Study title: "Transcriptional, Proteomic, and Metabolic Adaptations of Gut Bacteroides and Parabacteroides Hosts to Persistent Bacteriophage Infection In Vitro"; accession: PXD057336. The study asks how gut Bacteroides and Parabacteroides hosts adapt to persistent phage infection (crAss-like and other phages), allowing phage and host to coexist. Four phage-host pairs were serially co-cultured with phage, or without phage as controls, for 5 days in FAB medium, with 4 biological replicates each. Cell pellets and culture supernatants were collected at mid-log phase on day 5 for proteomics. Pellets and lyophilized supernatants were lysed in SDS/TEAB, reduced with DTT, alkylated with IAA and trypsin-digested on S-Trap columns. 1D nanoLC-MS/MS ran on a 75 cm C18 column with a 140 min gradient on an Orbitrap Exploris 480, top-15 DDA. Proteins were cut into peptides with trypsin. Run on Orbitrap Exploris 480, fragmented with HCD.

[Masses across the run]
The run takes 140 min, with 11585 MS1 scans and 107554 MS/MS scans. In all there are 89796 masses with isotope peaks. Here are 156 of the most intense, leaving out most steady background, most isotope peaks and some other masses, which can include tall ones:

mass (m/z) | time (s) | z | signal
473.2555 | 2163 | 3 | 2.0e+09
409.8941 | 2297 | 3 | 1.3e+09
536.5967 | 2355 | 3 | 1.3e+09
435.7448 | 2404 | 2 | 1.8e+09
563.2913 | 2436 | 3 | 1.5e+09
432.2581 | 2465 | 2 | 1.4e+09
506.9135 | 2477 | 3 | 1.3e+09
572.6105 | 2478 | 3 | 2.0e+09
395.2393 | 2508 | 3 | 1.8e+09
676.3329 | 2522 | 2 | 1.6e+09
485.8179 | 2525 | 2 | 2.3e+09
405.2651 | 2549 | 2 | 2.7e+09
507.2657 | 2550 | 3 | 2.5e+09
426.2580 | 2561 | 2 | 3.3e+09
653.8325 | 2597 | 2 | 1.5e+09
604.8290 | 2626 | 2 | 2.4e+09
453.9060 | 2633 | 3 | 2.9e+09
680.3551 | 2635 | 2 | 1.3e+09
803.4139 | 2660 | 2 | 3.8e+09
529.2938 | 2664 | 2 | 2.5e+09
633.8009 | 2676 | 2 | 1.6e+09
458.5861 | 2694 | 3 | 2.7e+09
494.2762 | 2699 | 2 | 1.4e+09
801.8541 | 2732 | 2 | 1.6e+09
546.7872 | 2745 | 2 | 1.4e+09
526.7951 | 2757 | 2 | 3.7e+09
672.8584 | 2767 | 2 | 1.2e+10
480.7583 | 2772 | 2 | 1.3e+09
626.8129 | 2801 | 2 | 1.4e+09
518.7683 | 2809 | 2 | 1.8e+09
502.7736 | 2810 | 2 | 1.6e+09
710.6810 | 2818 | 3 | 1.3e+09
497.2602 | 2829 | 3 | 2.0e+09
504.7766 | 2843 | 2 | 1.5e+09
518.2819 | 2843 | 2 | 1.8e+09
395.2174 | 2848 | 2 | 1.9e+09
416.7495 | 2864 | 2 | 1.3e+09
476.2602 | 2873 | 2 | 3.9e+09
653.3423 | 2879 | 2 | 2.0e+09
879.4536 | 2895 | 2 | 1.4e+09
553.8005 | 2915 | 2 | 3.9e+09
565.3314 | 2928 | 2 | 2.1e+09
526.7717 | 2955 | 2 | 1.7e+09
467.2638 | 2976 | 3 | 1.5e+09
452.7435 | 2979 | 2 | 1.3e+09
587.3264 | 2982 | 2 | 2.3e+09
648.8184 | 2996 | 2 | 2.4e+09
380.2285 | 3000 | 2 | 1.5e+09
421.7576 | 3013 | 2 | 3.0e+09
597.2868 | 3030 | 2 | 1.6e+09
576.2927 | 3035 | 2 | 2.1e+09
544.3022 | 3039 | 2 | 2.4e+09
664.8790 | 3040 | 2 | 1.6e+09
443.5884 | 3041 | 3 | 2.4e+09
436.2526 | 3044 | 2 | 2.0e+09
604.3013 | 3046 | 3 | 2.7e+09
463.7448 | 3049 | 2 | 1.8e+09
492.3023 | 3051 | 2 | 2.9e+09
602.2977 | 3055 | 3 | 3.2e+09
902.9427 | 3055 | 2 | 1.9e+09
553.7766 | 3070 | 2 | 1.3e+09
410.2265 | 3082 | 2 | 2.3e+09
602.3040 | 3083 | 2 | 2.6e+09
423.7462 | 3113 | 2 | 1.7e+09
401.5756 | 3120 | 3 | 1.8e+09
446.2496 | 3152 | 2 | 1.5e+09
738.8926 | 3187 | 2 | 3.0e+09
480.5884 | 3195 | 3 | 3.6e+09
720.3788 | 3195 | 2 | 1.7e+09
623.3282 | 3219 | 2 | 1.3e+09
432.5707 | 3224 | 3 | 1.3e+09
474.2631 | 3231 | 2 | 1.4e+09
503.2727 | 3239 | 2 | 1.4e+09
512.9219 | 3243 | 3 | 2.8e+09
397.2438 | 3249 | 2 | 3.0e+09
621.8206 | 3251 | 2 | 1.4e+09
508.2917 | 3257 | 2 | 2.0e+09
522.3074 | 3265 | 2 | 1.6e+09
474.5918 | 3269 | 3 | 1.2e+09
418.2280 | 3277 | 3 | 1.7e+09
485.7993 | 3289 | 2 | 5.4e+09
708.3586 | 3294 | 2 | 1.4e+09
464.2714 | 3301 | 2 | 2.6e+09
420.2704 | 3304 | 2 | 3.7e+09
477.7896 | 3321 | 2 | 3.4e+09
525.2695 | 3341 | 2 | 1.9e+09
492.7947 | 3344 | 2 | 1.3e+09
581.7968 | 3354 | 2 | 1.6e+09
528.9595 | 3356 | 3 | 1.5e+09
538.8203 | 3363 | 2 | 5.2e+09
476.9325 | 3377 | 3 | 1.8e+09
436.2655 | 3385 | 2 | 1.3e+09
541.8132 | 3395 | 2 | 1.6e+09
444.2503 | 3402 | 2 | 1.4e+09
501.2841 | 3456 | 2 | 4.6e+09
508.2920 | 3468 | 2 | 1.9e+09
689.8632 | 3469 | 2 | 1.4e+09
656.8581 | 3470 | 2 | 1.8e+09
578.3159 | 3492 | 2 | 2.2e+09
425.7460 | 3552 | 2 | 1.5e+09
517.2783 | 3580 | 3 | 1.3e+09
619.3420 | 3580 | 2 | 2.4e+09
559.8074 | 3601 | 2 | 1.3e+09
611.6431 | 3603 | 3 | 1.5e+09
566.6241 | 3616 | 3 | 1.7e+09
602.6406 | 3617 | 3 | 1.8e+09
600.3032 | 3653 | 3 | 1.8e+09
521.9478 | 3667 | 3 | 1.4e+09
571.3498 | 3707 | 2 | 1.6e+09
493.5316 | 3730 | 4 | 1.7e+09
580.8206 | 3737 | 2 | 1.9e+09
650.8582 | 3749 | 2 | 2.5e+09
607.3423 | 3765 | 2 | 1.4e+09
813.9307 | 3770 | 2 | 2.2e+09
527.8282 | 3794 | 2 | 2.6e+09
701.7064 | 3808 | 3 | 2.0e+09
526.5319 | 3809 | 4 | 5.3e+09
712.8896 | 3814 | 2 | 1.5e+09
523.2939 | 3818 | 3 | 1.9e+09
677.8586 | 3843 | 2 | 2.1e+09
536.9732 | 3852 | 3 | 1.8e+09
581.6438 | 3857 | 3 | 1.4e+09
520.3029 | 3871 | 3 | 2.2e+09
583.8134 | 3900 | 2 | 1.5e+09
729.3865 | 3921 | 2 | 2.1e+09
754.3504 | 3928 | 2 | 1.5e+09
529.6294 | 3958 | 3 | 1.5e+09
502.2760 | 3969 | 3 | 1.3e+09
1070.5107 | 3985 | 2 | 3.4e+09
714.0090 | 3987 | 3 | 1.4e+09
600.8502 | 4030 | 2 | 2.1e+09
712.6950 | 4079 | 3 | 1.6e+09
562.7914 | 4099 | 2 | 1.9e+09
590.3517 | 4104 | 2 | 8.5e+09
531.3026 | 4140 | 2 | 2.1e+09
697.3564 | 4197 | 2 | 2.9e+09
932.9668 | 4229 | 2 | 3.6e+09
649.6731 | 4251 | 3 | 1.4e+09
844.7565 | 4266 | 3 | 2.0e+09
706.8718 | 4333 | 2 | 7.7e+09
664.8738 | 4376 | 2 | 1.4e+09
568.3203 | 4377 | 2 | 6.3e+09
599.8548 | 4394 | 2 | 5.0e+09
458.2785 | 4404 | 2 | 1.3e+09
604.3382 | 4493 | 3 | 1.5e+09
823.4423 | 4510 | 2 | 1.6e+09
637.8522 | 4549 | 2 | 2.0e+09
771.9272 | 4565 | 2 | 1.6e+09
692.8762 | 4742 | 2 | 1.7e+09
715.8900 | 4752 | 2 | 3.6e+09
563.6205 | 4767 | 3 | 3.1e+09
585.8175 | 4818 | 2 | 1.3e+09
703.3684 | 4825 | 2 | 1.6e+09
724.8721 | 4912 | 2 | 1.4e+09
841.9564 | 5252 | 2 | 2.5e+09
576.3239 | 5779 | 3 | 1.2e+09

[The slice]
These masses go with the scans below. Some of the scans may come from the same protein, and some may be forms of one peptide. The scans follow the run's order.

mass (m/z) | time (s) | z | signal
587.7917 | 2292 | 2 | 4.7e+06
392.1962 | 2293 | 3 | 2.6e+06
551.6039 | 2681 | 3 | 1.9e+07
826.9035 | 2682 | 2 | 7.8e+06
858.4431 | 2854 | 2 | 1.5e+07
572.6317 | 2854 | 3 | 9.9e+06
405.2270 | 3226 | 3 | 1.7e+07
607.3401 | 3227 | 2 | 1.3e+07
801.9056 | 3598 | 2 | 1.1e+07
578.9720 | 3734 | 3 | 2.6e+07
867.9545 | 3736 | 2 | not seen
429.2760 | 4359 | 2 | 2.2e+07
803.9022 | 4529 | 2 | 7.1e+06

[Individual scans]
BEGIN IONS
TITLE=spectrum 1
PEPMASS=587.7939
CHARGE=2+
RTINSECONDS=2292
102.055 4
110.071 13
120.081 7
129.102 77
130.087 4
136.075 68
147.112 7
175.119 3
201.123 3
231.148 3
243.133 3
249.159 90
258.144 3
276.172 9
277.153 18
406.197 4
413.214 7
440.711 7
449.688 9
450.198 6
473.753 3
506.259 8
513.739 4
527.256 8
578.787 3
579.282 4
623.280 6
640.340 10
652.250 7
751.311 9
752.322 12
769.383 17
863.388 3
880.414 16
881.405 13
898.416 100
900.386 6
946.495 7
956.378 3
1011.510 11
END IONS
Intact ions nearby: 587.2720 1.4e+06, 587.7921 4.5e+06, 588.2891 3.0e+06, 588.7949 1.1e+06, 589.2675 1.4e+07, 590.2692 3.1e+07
Ion assignments:
| m/z | ion |
|---|---|
| 147.112 | y1 +K |
| 413.214 | y3 +HE |
| 527.256 | y4 +N |
| 640.340 | y5 +L |
| 769.383 | y6 +E |
| 1011.510 | y8 +IE |
| 506.259 | y8++ |
| 277.153 | b2 +YI |
| 406.197 | b3 +E |
| 129.102 | y1-H2O |
| 130.087 | y1-NH3 |
| 258.144 | y2-H2O |
| 880.414 | y7-H2O |
| 440.711 | y7-H2O++ |
| 881.405 | b7-H2O |
| 249.159 | a2 |
| 578.787 | parent-H2O++ |
| 579.282 | parent-NH3++ |
| 243.133 | internal IE |
| 102.055 | immonium E |
| 110.071 | immonium H |
| 136.075 | immonium Y |
Leading candidate: YIEELNHEK
Confidence in the match: 0.90
Not ruled out: none in contention
Protein: Tetratricopeptide repeat protein (DW712_01200, A0A414LL25, Bacteroides intestinalis)

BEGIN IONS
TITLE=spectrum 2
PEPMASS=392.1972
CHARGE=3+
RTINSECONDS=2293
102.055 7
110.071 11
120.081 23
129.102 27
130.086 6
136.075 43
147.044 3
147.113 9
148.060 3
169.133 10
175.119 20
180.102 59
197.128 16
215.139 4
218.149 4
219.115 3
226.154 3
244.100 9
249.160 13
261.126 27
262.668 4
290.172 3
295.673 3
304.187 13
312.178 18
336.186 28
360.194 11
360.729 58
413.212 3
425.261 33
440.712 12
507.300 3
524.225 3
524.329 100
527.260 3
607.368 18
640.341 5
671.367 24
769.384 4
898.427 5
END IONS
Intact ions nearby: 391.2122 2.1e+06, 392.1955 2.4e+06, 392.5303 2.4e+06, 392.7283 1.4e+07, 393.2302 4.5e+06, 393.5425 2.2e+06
The same neutral mass as scan 1, at another charge and at about the same time. The peaks in common include that scan's y1, y3, y4, y5 and y6.
Ion assignments:
| m/z | ion |
|---|---|
| 147.113 | y1 +K |
| 413.212 | y3 +HE |
| 527.260 | y4 +N |
| 640.341 | y5 +L |
| 769.384 | y6 +E |
| 898.427 | y7 +E |
| 129.102 | y1-H2O |
| 130.086 | y1-NH3 |
| 440.712 | y7-H2O++ |
| 249.160 | a2 |
| 102.055 | immonium E |
| 110.071 | immonium H |
| 136.075 | immonium Y |
Leading candidate: YIEELNHEK
Confidence in the match: 0.99
Not ruled out: none in contention
Protein: Tetratricopeptide repeat protein (DW712_01200, A0A414LL25, Bacteroides intestinalis)

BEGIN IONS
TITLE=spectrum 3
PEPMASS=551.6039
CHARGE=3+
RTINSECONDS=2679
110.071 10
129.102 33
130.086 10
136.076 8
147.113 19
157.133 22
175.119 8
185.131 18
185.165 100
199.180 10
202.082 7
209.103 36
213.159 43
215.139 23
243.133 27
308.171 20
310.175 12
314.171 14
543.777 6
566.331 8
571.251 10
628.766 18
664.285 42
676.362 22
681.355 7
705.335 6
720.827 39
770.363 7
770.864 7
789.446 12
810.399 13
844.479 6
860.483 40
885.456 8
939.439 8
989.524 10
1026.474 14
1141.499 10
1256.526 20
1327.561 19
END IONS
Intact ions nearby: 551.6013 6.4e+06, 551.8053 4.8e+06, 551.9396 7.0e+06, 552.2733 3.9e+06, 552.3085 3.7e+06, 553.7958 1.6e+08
Ion assignments:
| m/z | ion |
|---|---|
| 147.113 | y1 +K |
| 310.175 | y2 +Y |
| 566.331 | y4 +QK |
| 681.355 | y5 +D |
| 810.399 | y6 +E |
| 939.439 | y7 +E |
| 1026.474 | y8 +S |
| 1141.499 | y9 +D |
| 571.251 | y9++ |
| 1256.526 | y10 +D |
| 628.766 | y10++ |
| 1327.561 | y11 +A |
| 664.285 | y11++ |
| 720.827 | y12++ +I |
| 770.363 | y13++ +V |
| 213.159 | b2 +IV |
| 129.102 | y1-H2O |
| 130.086 | y1-NH3 |
| 185.165 | a2 |
| 136.076 | immonium Y |
| 770.864 | y13++ isotope |
Leading candidate: IVIADDSEEDQKYK
Confidence in the match: 0.99
Not ruled out: none in contention
Protein: Tetratricopeptide repeat protein (DW712_01200, A0A414LL25, Bacteroides intestinalis)
Probable second peptide in the scan: IEAIANSAVSK/2 at m/z 551.81, with b2 243.133, b3 314.171, y7 676.362, y8 789.446, y9 860.483, y10 989.524

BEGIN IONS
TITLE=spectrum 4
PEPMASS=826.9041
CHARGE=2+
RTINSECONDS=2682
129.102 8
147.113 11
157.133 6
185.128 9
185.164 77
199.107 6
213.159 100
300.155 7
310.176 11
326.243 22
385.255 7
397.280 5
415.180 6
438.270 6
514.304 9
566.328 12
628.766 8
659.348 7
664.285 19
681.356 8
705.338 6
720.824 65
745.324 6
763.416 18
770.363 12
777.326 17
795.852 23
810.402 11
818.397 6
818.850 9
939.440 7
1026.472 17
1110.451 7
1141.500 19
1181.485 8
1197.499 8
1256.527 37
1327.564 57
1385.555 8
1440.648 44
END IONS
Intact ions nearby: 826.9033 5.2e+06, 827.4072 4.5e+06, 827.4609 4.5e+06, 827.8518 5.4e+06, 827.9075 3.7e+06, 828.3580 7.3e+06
The same neutral mass as scan 3, at another charge and at about the same time. Shared peaks include scan 3's y8, y9, y10, y10++, y11, y11++, y12++ and y13++.
Ion assignments:
| m/z | ion |
|---|---|
| 147.113 | y1 +K |
| 310.176 | y2 +Y |
| 438.270 | y3 +K |
| 566.328 | y4 +Q |
| 681.356 | y5 +D |
| 810.402 | y6 +E |
| 939.440 | y7 +E |
| 1026.472 | y8 +S |
| 1141.500 | y9 +D |
| 1256.527 | y10 +D |
| 628.766 | y10++ |
| 1327.564 | y11 +A |
| 664.285 | y11++ |
| 1440.648 | y12 +I |
| 720.824 | y12++ |
| 770.363 | y13++ +V |
| 213.159 | b2 +IV |
| 326.243 | b3 +I |
| 397.280 | b4 +A |
| 129.102 | y1-H2O |
| 185.164 | a2 |
| 818.397 | parent-NH3++ |
| 157.133 | internal IA-CO |
| 185.128 | internal IA |
| 300.155 | internal IAD |
| 415.180 | internal IADD |
Leading candidate: IVIADDSEEDQKYK
Confidence in the match: 0.99
Not ruled out: none in contention
Protein: Tetratricopeptide repeat protein (DW712_01200, A0A414LL25, Bacteroides intestinalis)

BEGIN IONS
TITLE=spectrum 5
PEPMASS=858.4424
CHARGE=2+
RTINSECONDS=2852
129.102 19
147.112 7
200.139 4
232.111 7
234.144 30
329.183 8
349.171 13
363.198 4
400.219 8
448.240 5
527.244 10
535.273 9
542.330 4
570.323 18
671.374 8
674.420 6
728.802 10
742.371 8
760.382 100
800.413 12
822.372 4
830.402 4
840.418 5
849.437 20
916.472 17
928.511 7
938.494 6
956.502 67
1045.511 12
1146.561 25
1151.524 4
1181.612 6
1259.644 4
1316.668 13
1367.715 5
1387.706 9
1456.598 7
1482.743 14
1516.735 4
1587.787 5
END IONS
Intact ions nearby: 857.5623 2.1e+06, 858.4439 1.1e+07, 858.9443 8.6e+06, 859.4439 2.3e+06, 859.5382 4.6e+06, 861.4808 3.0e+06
Ion assignments:
| m/z | ion |
|---|---|
| 147.112 | y1 +K |
| 234.144 | y2 +S |
| 349.171 | y3 +D |
| 448.240 | y4 +V |
| 535.273 | y5 +S |
| 760.382 | y8 +PGA |
| 916.472 | y10 +GV |
| 1045.511 | y11 +E |
| 1146.561 | y12 +T |
| 1259.644 | y13 +L |
| 1316.668 | y14 +G |
| 1387.706 | y15 +A |
| 1516.735 | y16 +E |
| 1587.787 | y17 +A |
| 200.139 | b2 +KA |
| 329.183 | b3 +E |
| 400.219 | b4 +A |
| 570.323 | b6 +GL |
| 671.374 | b7 +T |
| 800.413 | b8 +E |
| 956.502 | b10 +GV |
| 1181.612 | b13 +PGA |
| 1367.715 | b15 +SV |
| 1482.743 | b16 +D |
| 129.102 | y1-H2O |
| 742.371 | y8-H2O |
| 938.494 | b10-H2O |
| 542.330 | a6 |
| 928.511 | a10 |
| 849.437 | parent-H2O++ |
| 527.244 | internal PGASVD |
Leading candidate: KAEAGLTEGVPGASVDSK
Confidence in the match: 0.99
Not ruled out: none in contention
Protein: Tetratricopeptide repeat protein (DW712_01200, A0A414LL25, Bacteroides intestinalis)

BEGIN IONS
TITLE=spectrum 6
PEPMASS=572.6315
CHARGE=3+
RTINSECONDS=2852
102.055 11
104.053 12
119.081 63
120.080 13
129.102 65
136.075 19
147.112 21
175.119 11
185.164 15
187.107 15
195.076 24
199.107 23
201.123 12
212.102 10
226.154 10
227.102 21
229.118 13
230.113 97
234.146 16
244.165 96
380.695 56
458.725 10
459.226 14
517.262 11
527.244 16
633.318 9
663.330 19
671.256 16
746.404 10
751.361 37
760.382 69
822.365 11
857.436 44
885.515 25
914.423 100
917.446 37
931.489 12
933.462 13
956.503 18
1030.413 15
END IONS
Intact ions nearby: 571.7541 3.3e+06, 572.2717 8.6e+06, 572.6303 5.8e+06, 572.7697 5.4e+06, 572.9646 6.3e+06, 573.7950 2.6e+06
The same neutral mass as scan 5, in a different charge state and at about the same time. Shared peaks include scan 5's b10, y1, y2 and y8.
Ion assignments:
| m/z | ion |
|---|---|
| 147.112 | y1 +K |
| 234.146 | y2 +S |
| 663.330 | y7 |
| 760.382 | y8 +P |
| 380.695 | y8++ |
| 857.436 | b9 |
| 956.503 | b10 +V |
| 129.102 | y1-H2O |
| 517.262 | y5-H2O |
| 527.244 | internal PGASVD |
| 102.055 | immonium E |
Leading candidate: KAEAGLTEGVPGASVDSK
Confidence in the match: 0.90
Not ruled out: none in contention
Protein: Tetratricopeptide repeat protein (DW712_01200, A0A414LL25, Bacteroides intestinalis)

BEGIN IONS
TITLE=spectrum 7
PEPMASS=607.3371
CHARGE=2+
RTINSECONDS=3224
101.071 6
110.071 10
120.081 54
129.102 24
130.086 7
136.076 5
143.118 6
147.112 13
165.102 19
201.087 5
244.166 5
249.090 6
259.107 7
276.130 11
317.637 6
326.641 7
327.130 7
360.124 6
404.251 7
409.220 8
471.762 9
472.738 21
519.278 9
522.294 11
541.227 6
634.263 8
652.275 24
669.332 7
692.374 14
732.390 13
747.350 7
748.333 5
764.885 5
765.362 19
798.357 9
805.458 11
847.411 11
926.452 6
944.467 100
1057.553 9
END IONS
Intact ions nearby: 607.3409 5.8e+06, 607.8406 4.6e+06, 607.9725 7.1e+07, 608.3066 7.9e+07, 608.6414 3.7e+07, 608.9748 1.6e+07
Ion assignments:
| m/z | ion |
|---|---|
| 147.112 | y1 +K |
| 692.374 | y6 |
| 805.458 | y7 +I |
| 471.762 | y8++ +H |
| 409.220 | b4 |
| 129.102 | y1-H2O |
| 130.086 | y1-NH3 |
| 143.118 | a2 |
| 244.166 | a3 |
| 110.071 | immonium H |
| 120.081 | immonium F |
Leading candidate: GLTHIFLGNNK
Confidence in the match: 0.90
Not ruled out: none in contention
Protein: Tetratricopeptide repeat protein (DW712_01200, A0A414LL25, Bacteroides intestinalis)
Probable second peptide in the scan: FQQTM(ox)ILPDNVDKEK/3 at m/z 607.97, with y3 404.251, y4 519.278, b5 652.275, y6 732.390, b6 765.362, y7 847.411, y8 944.467, y9 1057.553

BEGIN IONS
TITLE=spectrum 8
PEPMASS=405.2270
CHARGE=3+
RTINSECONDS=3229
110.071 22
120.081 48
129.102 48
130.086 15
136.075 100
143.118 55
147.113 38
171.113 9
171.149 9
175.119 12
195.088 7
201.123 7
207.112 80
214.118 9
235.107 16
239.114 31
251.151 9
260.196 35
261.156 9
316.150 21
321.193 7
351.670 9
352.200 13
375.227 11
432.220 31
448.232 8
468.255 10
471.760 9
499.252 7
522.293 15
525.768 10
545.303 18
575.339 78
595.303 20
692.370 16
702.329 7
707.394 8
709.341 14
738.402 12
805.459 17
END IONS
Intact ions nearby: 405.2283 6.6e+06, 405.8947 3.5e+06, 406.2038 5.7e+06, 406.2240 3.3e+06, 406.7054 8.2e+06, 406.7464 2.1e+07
Same neutral mass as scan 7, at another charge and at about the same time. The peaks in common include scan 7's y1, y6, y7 and y8++.
Ion assignments:
| m/z | ion |
|---|---|
| 147.113 | y1 +K |
| 261.156 | y2 +N |
| 432.220 | y4 +GN |
| 545.303 | y5 +L |
| 692.370 | y6 +F |
| 805.459 | y7 +I |
| 471.760 | y8++ +H |
| 171.113 | b2 +GL |
| 129.102 | y1-H2O |
| 130.086 | y1-NH3 |
| 468.255 | b9-H2O++ |
| 525.768 | b10-NH3++ |
| 143.118 | a2 |
| 110.071 | immonium H |
| 120.081 | immonium F |
Leading candidate: GLTHIFLGNNK
Confidence in the match: 0.99
Not ruled out: none in contention
Protein: Tetratricopeptide repeat protein (DW712_01200, A0A414LL25, Bacteroides intestinalis)

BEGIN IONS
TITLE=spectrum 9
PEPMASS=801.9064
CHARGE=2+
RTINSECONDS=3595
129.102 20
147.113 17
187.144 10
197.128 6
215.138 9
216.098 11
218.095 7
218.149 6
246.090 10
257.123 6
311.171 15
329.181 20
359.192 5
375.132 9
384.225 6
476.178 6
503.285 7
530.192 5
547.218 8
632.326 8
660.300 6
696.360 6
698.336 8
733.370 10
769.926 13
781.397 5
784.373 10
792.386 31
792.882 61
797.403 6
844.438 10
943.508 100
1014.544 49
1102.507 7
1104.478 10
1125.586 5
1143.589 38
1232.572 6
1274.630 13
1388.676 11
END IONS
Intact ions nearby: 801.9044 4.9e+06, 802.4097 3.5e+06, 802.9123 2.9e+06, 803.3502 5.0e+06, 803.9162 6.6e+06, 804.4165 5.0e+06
Ion assignments:
| m/z | ion |
|---|---|
| 147.113 | y1 +K |
| 503.285 | y4 +EQV |
| 632.326 | y5 +E |
| 733.370 | y6 +T |
| 943.508 | y8 +PL |
| 1014.544 | y9 +A |
| 1143.589 | y10 +E |
| 1274.630 | y11 +M |
| 1388.676 | y12 +N |
| 215.138 | b2 +IT |
| 329.181 | b3 +N |
| 660.300 | b6 +MEA |
| 129.102 | y1-H2O |
| 1125.586 | y10-H2O |
| 197.128 | b2-H2O |
| 311.171 | b3-H2O |
| 187.144 | a2 |
| 216.098 | internal TN |
| 218.095 | internal NM-CO |
| 246.090 | internal NM |
| 375.132 | internal NME |
| 476.178 | internal TNME |
| 698.336 | internal PLTEEQ |
Leading candidate: ITNMEAPLTEEQVK
Confidence in the match: 0.99
Not ruled out: none in contention
Protein: Tetratricopeptide repeat protein (DW712_01200, A0A414LL25, Bacteroides intestinalis)

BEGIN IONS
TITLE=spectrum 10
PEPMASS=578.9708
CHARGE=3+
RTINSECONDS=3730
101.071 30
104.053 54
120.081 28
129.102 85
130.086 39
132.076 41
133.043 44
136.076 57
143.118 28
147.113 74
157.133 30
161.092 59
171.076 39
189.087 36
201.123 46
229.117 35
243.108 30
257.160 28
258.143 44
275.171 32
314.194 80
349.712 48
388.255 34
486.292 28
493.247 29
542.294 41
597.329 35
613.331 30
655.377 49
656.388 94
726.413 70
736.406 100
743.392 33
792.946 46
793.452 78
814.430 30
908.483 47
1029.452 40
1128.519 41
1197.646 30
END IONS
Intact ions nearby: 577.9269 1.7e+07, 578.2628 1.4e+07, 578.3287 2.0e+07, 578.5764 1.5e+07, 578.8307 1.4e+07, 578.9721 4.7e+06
Ion assignments:
| m/z | ion |
|---|---|
| 147.113 | y1 +K |
| 793.452 | y6 |
| 908.483 | y7 +D |
| 597.329 | y10++ +TAL |
| 243.108 | b2 +NQ |
| 129.102 | y1-H2O |
| 130.086 | y1-NH3 |
| 101.071 | immonium Q |
| 136.076 | immonium Y |
Leading candidate: NQAEVTALDYDIVRK
Confidence in the match: 0.90
Not ruled out: none in contention
Protein: Tetratricopeptide repeat protein (DW712_01200, A0A414LL25, Bacteroides intestinalis)
Probable second peptide in the scan: LGKENIALC(cam)GSSNRPIIVLQK/4 at m/z 578.33, with y2 275.171, y3 388.255, b5 542.294, b6 655.377, b7 726.413

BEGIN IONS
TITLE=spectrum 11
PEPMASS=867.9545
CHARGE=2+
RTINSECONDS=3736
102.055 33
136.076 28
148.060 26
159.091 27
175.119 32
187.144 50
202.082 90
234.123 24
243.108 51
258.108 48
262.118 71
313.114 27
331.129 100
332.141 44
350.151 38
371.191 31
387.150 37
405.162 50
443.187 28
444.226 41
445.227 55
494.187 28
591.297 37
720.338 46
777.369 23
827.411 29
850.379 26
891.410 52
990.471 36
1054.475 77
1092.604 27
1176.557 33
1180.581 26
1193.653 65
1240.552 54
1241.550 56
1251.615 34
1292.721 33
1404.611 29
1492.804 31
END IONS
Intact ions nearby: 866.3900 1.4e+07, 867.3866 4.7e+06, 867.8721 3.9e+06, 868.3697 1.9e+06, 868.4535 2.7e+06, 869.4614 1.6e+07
Ion assignments:
| m/z | ion |
|---|---|
| 1092.604 | y9 |
| 1193.653 | y10 +T |
| 1292.721 | y11 +V |
| 1492.804 | y13 +AE |
| 243.108 | b2 +NQ |
| 443.187 | b4 +AE |
| 102.055 | immonium E |
| 136.076 | immonium Y |
Leading candidate: NQAEVTALDYDIVRK
Confidence in the match: 0.90
Not ruled out: none in contention
Protein: Tetratricopeptide repeat protein (DW712_01200, A0A414LL25, Bacteroides intestinalis)
Probable second peptide in the scan: NSEYWYNNM(ox)NNIR/2 at m/z 867.37, with y1 175.119, b2 202.082, b4 494.187, y6 777.369, y7 891.410, y8 1054.475, y9 1240.552

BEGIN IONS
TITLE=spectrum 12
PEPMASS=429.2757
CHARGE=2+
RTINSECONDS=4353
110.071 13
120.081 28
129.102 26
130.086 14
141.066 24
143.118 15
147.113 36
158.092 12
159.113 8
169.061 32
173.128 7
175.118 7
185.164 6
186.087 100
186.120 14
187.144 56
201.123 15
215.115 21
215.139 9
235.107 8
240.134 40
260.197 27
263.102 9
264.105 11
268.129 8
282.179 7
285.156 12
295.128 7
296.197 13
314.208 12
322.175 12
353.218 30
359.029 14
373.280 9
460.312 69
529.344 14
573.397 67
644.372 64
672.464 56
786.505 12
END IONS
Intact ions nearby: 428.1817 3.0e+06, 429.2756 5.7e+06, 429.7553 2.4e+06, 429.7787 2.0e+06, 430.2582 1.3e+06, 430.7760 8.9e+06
Ion assignments:
| m/z | ion |
|---|---|
| 147.113 | y1 +K |
| 260.197 | y2 +L |
| 373.280 | y3 +L |
| 460.312 | y4 +S |
| 573.397 | y5 +L |
| 672.464 | y6 +V |
| 786.505 | y7 +N |
| 186.087 | b2 +AN |
| 285.156 | b3 +V |
| 129.102 | y1-H2O |
| 130.086 | y1-NH3 |
| 169.061 | b2-NH3 |
| 268.129 | b3-NH3 |
| 158.092 | a2 |
| 173.128 | internal LS-CO |
| 201.123 | internal LS |
| 296.197 | internal LSL-H2O |
| 314.208 | internal LSL |
Leading candidate: ANVLSLLK
Confidence in the match: 0.99
Not ruled out: none in contention
Protein: Tetratricopeptide repeat protein (DW712_01200, A0A414LL25, Bacteroides intestinalis)

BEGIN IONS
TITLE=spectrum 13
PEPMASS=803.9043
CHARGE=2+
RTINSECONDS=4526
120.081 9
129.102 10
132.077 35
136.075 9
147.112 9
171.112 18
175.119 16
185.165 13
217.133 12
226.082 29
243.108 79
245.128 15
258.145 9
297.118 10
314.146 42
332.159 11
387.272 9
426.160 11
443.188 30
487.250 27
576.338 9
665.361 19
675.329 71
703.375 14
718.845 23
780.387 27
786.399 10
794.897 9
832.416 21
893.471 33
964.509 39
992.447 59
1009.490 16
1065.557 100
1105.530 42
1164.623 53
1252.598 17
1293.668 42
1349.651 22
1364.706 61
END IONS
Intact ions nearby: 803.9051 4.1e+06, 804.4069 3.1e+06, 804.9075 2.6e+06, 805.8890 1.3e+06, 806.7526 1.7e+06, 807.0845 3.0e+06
Relative to scan 10, this peptide measures about 128.10 Da lighter. Shared peaks include that scan's b2. Shifted by that mass: that scan's y6 to 665.361 (y5 here), y7 to 780.387 (y6 here).
Ion assignments:
| m/z | ion |
|---|---|
| 175.119 | y1 +R |
| 387.272 | y3 +IV |
| 665.361 | y5 +YD |
| 780.387 | y6 +D |
| 893.471 | y7 +L |
| 964.509 | y8 +A |
| 1065.557 | y9 +T |
| 1164.623 | y10 +V |
| 1293.668 | y11 +E |
| 1364.706 | y12 +A |
| 243.108 | b2 +NQ |
| 314.146 | b3 +A |
| 443.188 | b4 +E |
| 226.082 | b2-NH3 |
| 297.118 | b3-NH3 |
| 426.160 | b4-NH3 |
| 794.897 | parent-H2O++ |
| 136.075 | immonium Y |
Leading candidate: NQAEVTALDYDIVR
Confidence in the match: 0.99
Not ruled out: none in contention
Protein: Tetratricopeptide repeat protein (DW712_01200, A0A414LL25, Bacteroides intestinalis)
Probable second peptide in the scan: VASPFLC(cam)EAQESLR/2 at m/z 803.90, with b2 171.112, b3 258.145, y6 703.375, y7 832.416, y8 992.447, y9 1105.530, y10 1252.598, y11 1349.651

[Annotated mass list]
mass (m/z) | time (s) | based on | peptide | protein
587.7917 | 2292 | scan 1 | YIEELNHEK | Tetratricopeptide repeat protein (A0A414LL25)
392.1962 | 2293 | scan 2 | YIEELNHEK | Tetratricopeptide repeat protein (A0A414LL25)
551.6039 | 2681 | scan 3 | IVIADDSEEDQKYK | Tetratricopeptide repeat protein (A0A414LL25)
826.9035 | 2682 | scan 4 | IVIADDSEEDQKYK | Tetratricopeptide repeat protein (A0A414LL25)
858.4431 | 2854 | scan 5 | KAEAGLTEGVPGASVDSK | Tetratricopeptide repeat protein (A0A414LL25)
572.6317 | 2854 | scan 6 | KAEAGLTEGVPGASVDSK | Tetratricopeptide repeat protein (A0A414LL25)
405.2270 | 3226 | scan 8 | GLTHIFLGNNK | Tetratricopeptide repeat protein (A0A414LL25)
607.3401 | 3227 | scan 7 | GLTHIFLGNNK | Tetratricopeptide repeat protein (A0A414LL25)
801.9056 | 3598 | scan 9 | ITNMEAPLTEEQVK | Tetratricopeptide repeat protein (A0A414LL25)
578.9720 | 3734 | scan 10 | NQAEVTALDYDIVRK | Tetratricopeptide repeat protein (A0A414LL25)
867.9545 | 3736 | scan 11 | NQAEVTALDYDIVRK | Tetratricopeptide repeat protein (A0A414LL25)
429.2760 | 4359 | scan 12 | ANVLSLLK | Tetratricopeptide repeat protein (A0A414LL25)
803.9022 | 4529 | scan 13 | NQAEVTALDYDIVR | Tetratricopeptide repeat protein (A0A414LL25)

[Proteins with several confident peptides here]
- Scans 1, 2, 3, 4, 5, 6, 7, 8, 9, 10, 11, 12 and 13: 8 peptides of Tetratricopeptide repeat protein (DW712_01200, A0A414LL25, Bacteroides intestinalis). These scans cover residues 399-412, 452-460, 468-481, 553-585, 605-612 and 639-649 of its 678 residues.